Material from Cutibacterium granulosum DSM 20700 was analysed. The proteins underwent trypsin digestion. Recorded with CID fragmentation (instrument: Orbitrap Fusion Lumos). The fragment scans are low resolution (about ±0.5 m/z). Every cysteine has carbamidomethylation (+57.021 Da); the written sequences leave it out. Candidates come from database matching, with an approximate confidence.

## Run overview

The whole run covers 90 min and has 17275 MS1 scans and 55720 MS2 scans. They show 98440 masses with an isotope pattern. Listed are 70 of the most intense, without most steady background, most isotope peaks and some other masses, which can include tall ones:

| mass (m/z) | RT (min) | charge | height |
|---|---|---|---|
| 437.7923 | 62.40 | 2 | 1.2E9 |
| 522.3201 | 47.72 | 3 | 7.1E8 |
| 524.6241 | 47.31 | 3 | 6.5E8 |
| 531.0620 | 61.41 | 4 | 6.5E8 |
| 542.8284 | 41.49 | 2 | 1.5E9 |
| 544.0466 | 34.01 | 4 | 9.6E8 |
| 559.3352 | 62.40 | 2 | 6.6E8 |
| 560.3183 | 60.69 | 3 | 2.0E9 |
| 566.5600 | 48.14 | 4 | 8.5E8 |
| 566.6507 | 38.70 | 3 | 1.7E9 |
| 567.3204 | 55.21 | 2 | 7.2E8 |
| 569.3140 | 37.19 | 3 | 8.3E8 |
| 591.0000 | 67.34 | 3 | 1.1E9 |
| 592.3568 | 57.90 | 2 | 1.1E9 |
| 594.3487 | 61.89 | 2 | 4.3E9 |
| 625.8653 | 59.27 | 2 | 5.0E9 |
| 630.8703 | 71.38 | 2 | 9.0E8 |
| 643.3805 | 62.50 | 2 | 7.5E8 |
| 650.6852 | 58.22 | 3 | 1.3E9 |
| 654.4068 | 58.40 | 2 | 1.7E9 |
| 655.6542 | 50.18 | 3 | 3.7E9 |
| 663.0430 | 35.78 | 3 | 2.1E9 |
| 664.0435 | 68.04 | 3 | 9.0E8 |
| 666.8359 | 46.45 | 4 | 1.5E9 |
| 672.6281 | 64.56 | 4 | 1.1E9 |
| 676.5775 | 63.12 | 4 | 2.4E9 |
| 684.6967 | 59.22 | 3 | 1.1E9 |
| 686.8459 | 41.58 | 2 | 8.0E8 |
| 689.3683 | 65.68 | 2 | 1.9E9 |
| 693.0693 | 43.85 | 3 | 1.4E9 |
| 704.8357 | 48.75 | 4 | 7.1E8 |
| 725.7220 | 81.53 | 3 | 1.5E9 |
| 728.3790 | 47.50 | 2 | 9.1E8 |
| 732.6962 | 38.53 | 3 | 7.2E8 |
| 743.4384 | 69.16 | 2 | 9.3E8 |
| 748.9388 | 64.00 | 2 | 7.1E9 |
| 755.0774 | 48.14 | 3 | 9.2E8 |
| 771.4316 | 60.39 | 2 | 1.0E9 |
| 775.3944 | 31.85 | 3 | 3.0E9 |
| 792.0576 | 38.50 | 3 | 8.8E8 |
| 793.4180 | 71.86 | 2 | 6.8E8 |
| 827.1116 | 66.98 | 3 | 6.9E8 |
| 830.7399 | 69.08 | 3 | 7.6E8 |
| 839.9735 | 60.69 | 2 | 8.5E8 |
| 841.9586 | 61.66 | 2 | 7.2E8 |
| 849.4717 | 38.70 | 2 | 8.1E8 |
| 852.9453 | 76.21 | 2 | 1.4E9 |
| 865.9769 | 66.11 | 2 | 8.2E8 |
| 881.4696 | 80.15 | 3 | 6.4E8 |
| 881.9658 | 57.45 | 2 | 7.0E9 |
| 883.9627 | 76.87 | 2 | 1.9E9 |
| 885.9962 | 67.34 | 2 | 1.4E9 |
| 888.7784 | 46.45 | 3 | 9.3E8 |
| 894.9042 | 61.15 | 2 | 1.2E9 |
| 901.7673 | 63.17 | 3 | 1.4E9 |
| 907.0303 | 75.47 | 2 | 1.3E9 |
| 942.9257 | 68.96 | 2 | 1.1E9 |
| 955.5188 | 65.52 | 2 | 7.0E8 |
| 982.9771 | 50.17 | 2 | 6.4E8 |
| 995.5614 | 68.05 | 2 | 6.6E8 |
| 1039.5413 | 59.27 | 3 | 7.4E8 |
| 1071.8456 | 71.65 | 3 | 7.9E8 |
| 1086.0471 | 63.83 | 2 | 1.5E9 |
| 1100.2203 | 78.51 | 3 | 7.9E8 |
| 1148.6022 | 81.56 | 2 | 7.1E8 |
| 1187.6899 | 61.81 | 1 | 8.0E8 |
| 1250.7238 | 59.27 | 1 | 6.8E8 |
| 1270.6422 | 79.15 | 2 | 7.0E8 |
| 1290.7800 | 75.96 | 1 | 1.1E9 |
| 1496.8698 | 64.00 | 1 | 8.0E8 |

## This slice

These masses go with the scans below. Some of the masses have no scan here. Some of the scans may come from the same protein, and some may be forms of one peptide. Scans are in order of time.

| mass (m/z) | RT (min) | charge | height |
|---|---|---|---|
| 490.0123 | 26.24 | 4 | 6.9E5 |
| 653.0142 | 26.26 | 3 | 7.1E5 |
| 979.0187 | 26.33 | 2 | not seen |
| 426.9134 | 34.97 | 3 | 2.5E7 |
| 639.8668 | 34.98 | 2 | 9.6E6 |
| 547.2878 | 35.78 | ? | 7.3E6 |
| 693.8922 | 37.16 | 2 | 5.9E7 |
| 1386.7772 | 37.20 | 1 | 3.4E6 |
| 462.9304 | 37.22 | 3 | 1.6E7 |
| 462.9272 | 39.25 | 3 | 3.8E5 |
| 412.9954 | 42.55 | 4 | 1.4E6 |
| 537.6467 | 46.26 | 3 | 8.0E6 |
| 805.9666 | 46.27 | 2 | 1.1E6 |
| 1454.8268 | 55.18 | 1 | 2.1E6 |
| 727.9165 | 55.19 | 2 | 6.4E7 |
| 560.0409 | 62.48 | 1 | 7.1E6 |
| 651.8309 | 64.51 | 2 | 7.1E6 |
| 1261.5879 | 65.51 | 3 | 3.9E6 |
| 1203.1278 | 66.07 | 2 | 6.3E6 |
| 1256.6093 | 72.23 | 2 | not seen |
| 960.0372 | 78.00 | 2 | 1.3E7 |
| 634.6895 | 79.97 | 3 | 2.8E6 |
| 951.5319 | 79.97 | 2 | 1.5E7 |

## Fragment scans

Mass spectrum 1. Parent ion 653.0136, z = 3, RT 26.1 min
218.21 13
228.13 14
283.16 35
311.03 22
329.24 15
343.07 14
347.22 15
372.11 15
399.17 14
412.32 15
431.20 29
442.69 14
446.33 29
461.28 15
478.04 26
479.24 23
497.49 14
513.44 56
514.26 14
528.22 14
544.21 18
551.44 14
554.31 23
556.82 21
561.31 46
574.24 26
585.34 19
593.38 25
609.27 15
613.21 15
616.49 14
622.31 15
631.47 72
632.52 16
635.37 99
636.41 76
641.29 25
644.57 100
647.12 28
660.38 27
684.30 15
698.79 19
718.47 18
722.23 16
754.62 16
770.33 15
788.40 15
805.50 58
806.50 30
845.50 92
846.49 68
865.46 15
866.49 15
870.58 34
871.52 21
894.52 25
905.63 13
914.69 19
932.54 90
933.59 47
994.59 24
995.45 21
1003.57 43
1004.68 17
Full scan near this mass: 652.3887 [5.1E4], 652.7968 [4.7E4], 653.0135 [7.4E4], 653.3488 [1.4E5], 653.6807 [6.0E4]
Best match: KKDPTIAEAASGQVDVEAK
Assignment confidence: 99%
Other possibilities: none in contention
Explained peaks: 218.21 [y2+], 329.24 [y3-H2O+], 347.22 [y3+], 446.33 [y4+], 478.04 [b9++], 513.44 [b10++], 556.82 [b11++], 561.31 [y5+], 585.34 [b12++], 647.12 [prec-H2O+++], 660.38 [y6+], 754.62 [b7+], 788.40 [y7+], 845.50 [y8+], 866.49 [b8-NH3+], 870.58 [b17++], 932.54 [y9+], 933.59 [y9+ isotope], 1003.57 [y10+], 1004.68 [y10+ isotope]

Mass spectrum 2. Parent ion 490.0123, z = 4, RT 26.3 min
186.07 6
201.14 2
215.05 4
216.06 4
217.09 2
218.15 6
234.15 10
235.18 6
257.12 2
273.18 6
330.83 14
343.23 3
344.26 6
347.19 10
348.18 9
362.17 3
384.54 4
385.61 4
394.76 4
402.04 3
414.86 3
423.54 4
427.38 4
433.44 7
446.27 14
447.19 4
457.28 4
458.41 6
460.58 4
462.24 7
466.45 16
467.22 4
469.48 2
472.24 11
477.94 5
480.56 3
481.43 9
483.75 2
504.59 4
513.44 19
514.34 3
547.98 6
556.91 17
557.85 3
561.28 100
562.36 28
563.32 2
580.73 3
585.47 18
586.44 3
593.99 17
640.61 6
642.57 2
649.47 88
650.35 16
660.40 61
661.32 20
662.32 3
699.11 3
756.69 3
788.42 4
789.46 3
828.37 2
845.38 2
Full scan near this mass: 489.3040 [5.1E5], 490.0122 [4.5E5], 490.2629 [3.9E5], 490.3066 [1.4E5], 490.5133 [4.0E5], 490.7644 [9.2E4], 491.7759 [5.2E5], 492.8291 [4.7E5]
Same neutral mass as scan 1, at another charge and at about the same time. The peaks in common include scan 1's b12++, y2+, y3+, y4+, y5+, y6+, y7+ and y8+.
Best match: KKDPTIAEAASGQVDVEAK
Assignment confidence: 99%
Other possibilities: none in contention
Explained peaks: 201.14 [y2-NH3+], 218.15 [y2+], 257.12 [b2+], 330.83 [y6++], 344.26 [a3+], 347.19 [y3+], 446.27 [y4+], 447.19 [y4+ isotope], 466.45 [b14+++ or y9++], 513.44 [b10++], 556.91 [b11++], 561.28 [y5+], 562.36 [y5+ isotope], 585.47 [b12++], 649.47 [b13++], 660.40 [y6+], 661.32 [y6+ isotope], 788.42 [y7+], 789.46 [y7+ isotope], 828.37 [y8-NH3+], 845.38 [y8+]

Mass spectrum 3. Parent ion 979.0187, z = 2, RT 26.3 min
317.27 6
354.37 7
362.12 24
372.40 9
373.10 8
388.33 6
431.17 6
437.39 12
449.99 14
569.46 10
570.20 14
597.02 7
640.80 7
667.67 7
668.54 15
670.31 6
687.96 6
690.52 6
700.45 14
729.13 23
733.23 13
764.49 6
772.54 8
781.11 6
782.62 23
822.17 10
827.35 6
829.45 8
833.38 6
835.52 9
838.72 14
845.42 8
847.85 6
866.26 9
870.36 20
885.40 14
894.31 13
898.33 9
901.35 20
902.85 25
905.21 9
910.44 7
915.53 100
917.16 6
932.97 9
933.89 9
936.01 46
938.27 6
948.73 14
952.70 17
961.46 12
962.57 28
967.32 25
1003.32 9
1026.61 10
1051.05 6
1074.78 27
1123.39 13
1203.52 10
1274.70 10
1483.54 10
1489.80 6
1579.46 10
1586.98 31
Best match: KKDPTIAEAASGQVDVEAK
Assignment confidence: 99%
Other possibilities: none in contention
Explained peaks: 354.37 [b3-H2O+], 372.40 [b3+], 570.20 [b5+], 827.35 [y8-H2O+], 845.42 [y8+], 1003.32 [y10+], 1074.78 [y11+], 1203.52 [y12+], 1274.70 [y13+]

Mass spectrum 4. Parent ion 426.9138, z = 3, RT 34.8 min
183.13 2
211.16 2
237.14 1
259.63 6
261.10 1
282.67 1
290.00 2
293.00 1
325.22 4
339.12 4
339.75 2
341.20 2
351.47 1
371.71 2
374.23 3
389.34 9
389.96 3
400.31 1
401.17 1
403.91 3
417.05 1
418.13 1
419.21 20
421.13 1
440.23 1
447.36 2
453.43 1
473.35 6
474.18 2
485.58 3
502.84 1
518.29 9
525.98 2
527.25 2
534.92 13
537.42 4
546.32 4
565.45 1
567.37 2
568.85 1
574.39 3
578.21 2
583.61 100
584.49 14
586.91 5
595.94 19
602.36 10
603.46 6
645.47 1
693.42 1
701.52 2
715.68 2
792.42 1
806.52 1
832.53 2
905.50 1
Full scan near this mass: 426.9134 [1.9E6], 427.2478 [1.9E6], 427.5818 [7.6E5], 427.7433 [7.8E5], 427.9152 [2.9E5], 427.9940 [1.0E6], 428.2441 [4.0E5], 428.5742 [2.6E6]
Best match: IPVHMVEVINK
Assignment confidence: 99%
Other possibilities: none in contention
Explained peaks: 211.16 [b2+], 339.12 [b6++], 374.23 [y3+], 389.34 [y10+++], 403.91 [b7++], 419.21 [a4+], 447.36 [b4+], 473.35 [y4+], 474.18 [y4+ isotope], 525.98 [y9-H2O++], 534.92 [y9++], 574.39 [y10-H2O++], 578.21 [b5+], 583.61 [y10++], 602.36 [y5+], 832.53 [y7+]

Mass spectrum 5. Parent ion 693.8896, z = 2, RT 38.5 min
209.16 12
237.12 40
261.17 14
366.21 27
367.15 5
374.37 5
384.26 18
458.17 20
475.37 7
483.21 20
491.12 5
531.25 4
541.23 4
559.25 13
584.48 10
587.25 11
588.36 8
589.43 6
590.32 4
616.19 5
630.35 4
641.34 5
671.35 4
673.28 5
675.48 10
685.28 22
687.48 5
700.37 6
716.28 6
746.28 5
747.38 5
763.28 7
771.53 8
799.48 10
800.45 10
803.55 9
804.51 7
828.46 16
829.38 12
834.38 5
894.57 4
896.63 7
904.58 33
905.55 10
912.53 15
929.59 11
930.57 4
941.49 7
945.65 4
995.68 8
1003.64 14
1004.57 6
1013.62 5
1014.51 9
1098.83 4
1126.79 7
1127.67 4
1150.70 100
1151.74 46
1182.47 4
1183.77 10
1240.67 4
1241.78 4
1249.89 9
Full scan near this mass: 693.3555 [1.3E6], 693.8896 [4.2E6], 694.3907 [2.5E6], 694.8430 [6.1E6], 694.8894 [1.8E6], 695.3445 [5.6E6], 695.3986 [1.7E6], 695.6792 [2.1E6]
Best match: REGDEIVLTIGGK
Assignment confidence: 90%
Other possibilities: none in contention
Explained peaks: 261.17 [y3+], 374.37 [y4+], 458.17 [b4+], 475.37 [y5+], 559.25 [a5+], 587.25 [b5+], 588.36 [y6+], 687.48 [y7+], 700.37 [b6+], 799.48 [b7+], 894.57 [b8-H2O+], 912.53 [b8+], 929.59 [y9+], 930.57 [y9+ isotope], 1013.62 [b9+], 1183.77 [b11+], 1240.67 [b12+], 1241.78 [b12+ isotope]

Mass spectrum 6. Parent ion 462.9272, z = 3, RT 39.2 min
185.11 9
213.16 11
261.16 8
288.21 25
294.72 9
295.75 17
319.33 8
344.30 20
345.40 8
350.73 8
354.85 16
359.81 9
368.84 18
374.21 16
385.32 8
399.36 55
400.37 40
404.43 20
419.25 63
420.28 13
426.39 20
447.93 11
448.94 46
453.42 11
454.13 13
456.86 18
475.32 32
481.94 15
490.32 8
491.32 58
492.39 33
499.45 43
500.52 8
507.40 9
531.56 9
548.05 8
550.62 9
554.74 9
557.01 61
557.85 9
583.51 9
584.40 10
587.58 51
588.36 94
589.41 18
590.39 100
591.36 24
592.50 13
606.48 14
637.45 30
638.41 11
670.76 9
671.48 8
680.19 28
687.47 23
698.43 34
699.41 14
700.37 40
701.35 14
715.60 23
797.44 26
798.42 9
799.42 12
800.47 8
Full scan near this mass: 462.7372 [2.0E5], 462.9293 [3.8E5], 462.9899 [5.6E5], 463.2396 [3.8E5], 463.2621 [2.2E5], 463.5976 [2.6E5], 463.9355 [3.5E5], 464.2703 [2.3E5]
The same neutral mass as scan 5, at another charge. The peaks in common include that scan's b6+, b7+, y3+, y4+, y5+, y6+ and y7+.
Best match: REGDEIVLTIGGK
Assignment confidence: 99%
Other possibilities: none in contention
Explained peaks: 261.16 [y3+], 294.72 [y6++], 344.30 [y7++], 350.73 [b6++], 374.21 [y4+], 447.93 [b8-H2O++], 475.32 [y5+], 507.40 [b9++], 583.51 [b11-H2O++], 588.36 [y6+], 589.41 [y6+ isotope], 687.47 [y7+], 700.37 [b6+], 701.35 [b6+ isotope], 799.42 [b7+]

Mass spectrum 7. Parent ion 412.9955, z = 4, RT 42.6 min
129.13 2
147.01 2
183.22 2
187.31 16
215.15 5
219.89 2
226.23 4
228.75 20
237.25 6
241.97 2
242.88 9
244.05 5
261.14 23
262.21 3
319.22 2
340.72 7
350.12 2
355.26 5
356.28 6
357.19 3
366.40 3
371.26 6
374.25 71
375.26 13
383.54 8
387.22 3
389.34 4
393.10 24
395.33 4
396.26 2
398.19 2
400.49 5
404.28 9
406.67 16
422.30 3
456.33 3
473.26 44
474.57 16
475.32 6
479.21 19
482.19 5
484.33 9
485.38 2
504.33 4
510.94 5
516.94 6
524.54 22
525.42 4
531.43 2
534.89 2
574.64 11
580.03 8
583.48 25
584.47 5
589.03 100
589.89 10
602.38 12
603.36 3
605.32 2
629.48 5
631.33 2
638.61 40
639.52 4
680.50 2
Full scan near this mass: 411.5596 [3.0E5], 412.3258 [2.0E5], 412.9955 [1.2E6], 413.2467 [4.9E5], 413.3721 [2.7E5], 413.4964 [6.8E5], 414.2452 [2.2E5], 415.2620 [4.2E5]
Compared with scan 4, this peptide measures about 370.23 Da heavier. The peaks in common include scan 4's y3+, y4+, y5+, y9++ and y10++. Shifted by that mass, divided by the ion's charge: scan 4's b6++ to 524.54 (b9++ here), b7++ to 589.03 (b10++ here).
Best match: TIRIPVHMVEVINK
Assignment confidence: 99%
Other possibilities: none in contention
Explained peaks: 129.13 [y1-H2O+], 215.15 [b2+], 242.88 [b4++], 261.14 [y2+], 356.28 [y3-H2O+], 371.26 [b3+], 374.25 [y3+], 375.26 [y3+ isotope], 393.10 [b10+++], 473.26 [y4+], 479.21 [y12+++], 484.33 [b4+], 524.54 [b9++], 534.89 [y9++], 583.48 [y10++], 589.03 [b10++], 602.38 [y5+], 603.36 [y5+ isotope], 638.61 [b11++], 680.50 [b6+]

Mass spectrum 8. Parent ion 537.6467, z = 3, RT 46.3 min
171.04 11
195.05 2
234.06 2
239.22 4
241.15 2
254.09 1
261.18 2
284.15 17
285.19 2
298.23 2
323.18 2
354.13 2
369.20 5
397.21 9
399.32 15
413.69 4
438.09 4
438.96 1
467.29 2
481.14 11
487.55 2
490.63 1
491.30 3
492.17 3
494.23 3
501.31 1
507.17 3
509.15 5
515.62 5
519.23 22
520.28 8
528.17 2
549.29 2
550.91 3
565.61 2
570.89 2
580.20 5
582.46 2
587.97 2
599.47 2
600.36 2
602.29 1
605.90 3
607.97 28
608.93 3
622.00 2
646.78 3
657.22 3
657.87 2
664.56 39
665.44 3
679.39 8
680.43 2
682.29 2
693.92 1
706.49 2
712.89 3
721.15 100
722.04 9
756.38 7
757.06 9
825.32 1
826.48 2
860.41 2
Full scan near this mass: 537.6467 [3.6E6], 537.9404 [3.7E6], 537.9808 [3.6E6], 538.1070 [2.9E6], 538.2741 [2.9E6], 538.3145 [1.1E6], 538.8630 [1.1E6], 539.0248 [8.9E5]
Best match: VALLNAAQEVDLAKR
Assignment confidence: 99%
Other possibilities: none in contention
Explained peaks: 171.04 [b2+], 284.15 [b3+], 397.21 [b4+], 481.14 [y13+++], 494.23 [b5-NH3+], 550.91 [y10++], 607.97 [y11++], 664.56 [y12++], 721.15 [y13++], 756.38 [y14++]

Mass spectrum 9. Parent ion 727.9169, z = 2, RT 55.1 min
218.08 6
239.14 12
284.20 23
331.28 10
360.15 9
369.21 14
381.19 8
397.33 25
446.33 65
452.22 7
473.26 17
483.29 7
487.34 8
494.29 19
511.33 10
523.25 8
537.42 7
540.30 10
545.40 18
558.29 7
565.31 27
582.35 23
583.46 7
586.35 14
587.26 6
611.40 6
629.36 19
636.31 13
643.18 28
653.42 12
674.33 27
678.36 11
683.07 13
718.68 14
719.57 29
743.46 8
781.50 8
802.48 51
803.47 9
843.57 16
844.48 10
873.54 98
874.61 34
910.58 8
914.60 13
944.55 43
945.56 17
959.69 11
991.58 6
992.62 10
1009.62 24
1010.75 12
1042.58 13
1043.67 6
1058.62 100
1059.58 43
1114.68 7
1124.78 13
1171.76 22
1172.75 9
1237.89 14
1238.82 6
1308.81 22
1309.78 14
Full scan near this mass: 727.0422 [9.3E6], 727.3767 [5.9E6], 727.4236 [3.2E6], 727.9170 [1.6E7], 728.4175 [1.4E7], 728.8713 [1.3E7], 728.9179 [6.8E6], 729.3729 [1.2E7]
Against scan 8, the neutral mass is about 156.10 Da lighter. The peaks in common include scan 8's b3+ and b4+. Moved by the same mass, divided by the ion's charge: that scan's y12++ to 586.35 (y11++ here), y13++ to 643.18 (y12++ here), y14++ to 678.36 (y13++ here).
Best match: VALLNAAQEVDLAK
Assignment confidence: 99%
Other possibilities: none in contention
Explained peaks: 218.08 [y2+], 284.20 [b3+], 331.28 [y3+], 397.33 [b4+], 446.33 [y4+], 483.29 [a5+], 494.29 [b5-NH3+], 511.33 [b5+], 545.40 [y5+], 565.31 [b6-NH3+], 582.35 [b6+], 583.46 [b6+ isotope], 586.35 [y11++], 643.18 [y12++], 653.42 [b7+], 674.33 [y6+], 678.36 [y13++], 781.50 [b8+], 802.48 [y7+], 803.47 [y7+ isotope], 873.54 [y8+], 874.61 [y8+ isotope], 910.58 [b9+], 944.55 [y9+], 945.56 [y9+ isotope], 991.58 [b10-H2O+], 992.62 [b10-NH3+], 1009.62 [b10+], 1010.75 [b10+ isotope], 1058.62 [y10+], 1059.58 [y10+ isotope], 1124.78 [b11+], 1171.76 [y11+], 1172.75 [y11+ isotope], 1308.81 [b13+], 1309.78 [b13+ isotope]

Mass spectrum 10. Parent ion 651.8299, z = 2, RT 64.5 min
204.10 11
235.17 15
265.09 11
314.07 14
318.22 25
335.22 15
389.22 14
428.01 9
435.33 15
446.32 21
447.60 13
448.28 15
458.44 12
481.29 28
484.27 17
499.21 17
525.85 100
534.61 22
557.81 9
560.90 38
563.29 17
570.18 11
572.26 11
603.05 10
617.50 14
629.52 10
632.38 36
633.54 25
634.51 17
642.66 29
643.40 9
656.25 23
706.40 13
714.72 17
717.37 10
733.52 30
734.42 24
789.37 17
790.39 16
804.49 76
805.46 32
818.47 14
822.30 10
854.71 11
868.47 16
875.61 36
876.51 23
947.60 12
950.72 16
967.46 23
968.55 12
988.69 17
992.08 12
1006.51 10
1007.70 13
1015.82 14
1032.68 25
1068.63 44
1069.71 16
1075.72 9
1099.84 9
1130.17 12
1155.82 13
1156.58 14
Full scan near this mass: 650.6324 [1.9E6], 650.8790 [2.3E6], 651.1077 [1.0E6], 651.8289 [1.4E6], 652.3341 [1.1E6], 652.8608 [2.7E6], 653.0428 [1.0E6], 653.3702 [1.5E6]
Best match: FSTYATWWIK
Assignment confidence: 99%
Other possibilities: none in contention
Explained peaks: 235.17 [b2+], 318.22 [b3-H2O+], 446.32 [y3+], 481.29 [b4-H2O+], 484.27 [y7++], 499.21 [b4+], 525.85 [y8-H2O++], 632.38 [y4+], 733.52 [y5+], 804.49 [y6+], 805.46 [y6+ isotope], 967.46 [y7+], 968.55 [y7+ isotope], 1068.63 [y8+], 1069.71 [y8+ isotope], 1156.58 [b9+]

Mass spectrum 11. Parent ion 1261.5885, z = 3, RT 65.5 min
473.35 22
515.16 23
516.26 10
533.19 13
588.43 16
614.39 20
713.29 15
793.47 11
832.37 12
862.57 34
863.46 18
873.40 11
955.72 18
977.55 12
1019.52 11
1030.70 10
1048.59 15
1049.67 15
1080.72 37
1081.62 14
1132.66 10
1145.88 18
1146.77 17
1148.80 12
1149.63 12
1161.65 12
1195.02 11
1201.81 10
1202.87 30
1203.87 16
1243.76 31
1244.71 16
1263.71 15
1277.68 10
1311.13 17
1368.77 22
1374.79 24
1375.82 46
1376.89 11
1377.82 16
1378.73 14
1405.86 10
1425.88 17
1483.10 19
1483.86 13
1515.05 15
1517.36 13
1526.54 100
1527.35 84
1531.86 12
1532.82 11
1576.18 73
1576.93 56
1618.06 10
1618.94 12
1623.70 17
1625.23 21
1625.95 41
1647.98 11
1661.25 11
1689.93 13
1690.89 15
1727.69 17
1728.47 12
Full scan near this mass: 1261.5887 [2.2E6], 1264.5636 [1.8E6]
Best match: EAQGFVVSDNDDTDEPEQQ[+0.9840]VMVAGATADPVKDYLK
Assignment confidence: 40%
Other possibilities: EAQGFVVSDNDDTDEPEQ[+0.9840]QVMVAGATADPVKDYLK, 40%; something unlisted, 20%
Explained peaks for the leading candidate: 515.16 [b5-H2O+], 516.26 [b5-H2O+ isotope], 533.19 [b5+], 614.39 [b6-H2O+], 713.29 [b7-H2O+], 862.57 [y7+], 863.46 [y7+ isotope], 977.55 [y8+], 1019.52 [a10+], 1048.59 [y9+], 1080.72 [y20++], 1132.66 [y10-NH3+], 1145.88 [y21++], 1149.63 [y10+], 1202.87 [y22++], 1277.68 [y12+], 1311.13 [y24++], 1368.77 [y25++], 1425.88 [y26++], 1483.10 [y27++], 1526.54 [y28++], 1576.18 [y29++], 1623.70 [b31++], 1625.95 [y30++], 1727.69 [y32++]

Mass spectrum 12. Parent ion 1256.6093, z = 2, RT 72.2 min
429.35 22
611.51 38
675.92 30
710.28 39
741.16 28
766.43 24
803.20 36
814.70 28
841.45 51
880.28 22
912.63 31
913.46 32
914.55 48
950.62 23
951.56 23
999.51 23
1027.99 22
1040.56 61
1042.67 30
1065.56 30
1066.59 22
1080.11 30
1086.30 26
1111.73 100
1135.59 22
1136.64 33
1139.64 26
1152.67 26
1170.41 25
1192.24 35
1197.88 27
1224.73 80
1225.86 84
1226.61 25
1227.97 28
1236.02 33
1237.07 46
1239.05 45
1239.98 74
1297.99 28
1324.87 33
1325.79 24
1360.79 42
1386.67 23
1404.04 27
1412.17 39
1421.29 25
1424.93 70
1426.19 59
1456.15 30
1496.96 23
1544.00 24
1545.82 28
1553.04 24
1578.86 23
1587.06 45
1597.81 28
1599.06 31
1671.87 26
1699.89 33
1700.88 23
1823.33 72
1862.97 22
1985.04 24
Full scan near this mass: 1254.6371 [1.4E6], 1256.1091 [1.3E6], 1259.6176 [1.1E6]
Best match: unassigned

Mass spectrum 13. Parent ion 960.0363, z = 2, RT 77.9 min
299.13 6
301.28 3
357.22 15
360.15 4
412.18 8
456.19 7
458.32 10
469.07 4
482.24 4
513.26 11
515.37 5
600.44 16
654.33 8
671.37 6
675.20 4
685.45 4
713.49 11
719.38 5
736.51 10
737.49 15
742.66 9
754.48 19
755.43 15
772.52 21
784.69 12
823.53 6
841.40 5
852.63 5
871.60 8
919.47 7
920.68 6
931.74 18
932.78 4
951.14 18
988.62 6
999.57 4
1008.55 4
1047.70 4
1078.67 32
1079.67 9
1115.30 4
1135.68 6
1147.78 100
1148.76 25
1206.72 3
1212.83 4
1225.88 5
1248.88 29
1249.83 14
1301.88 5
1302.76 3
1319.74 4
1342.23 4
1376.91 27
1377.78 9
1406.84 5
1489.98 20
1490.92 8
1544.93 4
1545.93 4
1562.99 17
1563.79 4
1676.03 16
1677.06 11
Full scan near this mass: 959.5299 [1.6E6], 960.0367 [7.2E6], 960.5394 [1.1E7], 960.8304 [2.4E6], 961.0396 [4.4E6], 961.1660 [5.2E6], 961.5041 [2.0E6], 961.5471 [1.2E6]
Best match: GM[+15.9949]LFLDLIQEGNLGLIR isolated at M+1
Assignment confidence: 70%
Other possibilities: something unlisted, 30%
Explained peaks: 458.32 [y4+], 675.20 [b6-H2O+], 685.45 [y6+], 742.66 [y7+], 871.60 [y8+], 919.47 [b8+], 999.57 [y9+], 1047.70 [b9+], 1225.88 [y11+], 1319.74 [a12+]

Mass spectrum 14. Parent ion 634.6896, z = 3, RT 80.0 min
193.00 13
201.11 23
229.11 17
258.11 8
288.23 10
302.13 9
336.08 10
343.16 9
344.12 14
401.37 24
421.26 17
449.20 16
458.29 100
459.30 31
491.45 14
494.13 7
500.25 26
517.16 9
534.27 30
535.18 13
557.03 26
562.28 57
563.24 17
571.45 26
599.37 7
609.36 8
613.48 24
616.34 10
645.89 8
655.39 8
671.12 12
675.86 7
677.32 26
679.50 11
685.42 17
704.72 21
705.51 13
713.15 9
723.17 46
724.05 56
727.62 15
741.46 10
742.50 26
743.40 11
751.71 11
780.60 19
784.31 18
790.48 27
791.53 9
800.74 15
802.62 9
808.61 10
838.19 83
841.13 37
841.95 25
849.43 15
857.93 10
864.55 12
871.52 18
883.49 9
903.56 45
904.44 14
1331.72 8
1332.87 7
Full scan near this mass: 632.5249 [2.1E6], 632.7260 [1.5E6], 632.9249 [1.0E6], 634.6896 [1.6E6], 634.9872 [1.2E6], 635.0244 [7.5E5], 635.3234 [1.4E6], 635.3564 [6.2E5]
Best match: GMLFLDLIQEGNLGLIR
Assignment confidence: 99%
Other possibilities: none in contention
Explained peaks: 288.23 [y2+], 302.13 [b3+], 401.37 [y3+], 421.26 [a4+], 449.20 [b4+], 458.29 [y4+], 459.30 [y4+ isotope], 491.45 [y9-H2O++], 500.25 [y9++], 557.03 [y10++], 562.28 [b5+], 563.24 [b5+ isotope], 571.45 [y5+], 609.36 [b11++], 613.48 [y11++], 671.12 [y12++], 677.32 [b6+], 685.42 [y6+], 723.17 [b13++], 727.62 [y13++], 742.50 [y7+], 743.40 [y7+ isotope], 751.71 [b14++], 790.48 [b7+], 791.53 [b7+ isotope], 864.55 [b16++], 871.52 [y8+], 903.56 [b8+], 904.44 [b8+ isotope], 1331.72 [b12+], 1332.87 [b12+ isotope]

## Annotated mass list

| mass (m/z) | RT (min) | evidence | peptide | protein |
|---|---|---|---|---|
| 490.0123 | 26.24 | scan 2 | KKDPTIAEAASGQVDVEAK | sigA |
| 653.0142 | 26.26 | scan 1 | KKDPTIAEAASGQVDVEAK | sigA |
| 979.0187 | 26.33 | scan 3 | KKDPTIAEAASGQVDVEAK | sigA |
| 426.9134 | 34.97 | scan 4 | IPVHMVEVINK | sigA |
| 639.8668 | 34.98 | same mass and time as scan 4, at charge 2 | IPVHMVEVINK | sigA |
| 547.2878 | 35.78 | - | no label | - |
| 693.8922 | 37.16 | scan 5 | REGDEIVLTIGGK | sigA |
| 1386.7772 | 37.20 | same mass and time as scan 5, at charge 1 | REGDEIVLTIGGK | sigA |
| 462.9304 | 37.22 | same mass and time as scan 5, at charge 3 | REGDEIVLTIGGK | sigA |
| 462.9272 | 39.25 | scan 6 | REGDEIVLTIGGK | sigA |
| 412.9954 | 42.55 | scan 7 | TIRIPVHMVEVINK | sigA |
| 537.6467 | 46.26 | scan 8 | VALLNAAQEVDLAKR | sigA |
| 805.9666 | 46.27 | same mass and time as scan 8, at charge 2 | VALLNAAQEVDLAKR | sigA |
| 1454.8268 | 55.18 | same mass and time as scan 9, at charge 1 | VALLNAAQEVDLAK | sigA |
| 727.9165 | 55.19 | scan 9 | VALLNAAQEVDLAK | sigA |
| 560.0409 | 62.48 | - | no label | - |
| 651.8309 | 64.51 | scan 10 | FSTYATWWIK | sigA |
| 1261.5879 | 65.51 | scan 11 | EAQGFVVSDNDDTDEPEQQ[+0.9840]VMVAGATADPVKDYLK (only a guess) | sigA, if the peptide is right |
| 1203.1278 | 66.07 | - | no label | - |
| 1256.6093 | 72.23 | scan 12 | no label | - |
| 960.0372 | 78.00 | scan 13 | GM[+15.9949]LFLDLIQEGNLGLIR isolated at M+1 (uncertain) | sigA, if the peptide is right |
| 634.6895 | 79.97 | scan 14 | GMLFLDLIQEGNLGLIR | sigA |
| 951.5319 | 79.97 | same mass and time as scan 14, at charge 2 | GMLFLDLIQEGNLGLIR | sigA |

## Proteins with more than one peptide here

- Scans 1, 2, 3, 4, 5, 6, 7, 8, 9, 10 and 14: 8 peptides of RNA polymerase sigma factor SigA (sigA, A0A9X5LT10). These scans cover residues 139-170, 236-250, 309-325, 338-347 and 360-373 of its 523 residues. Scans 11 and 13 may belong here too.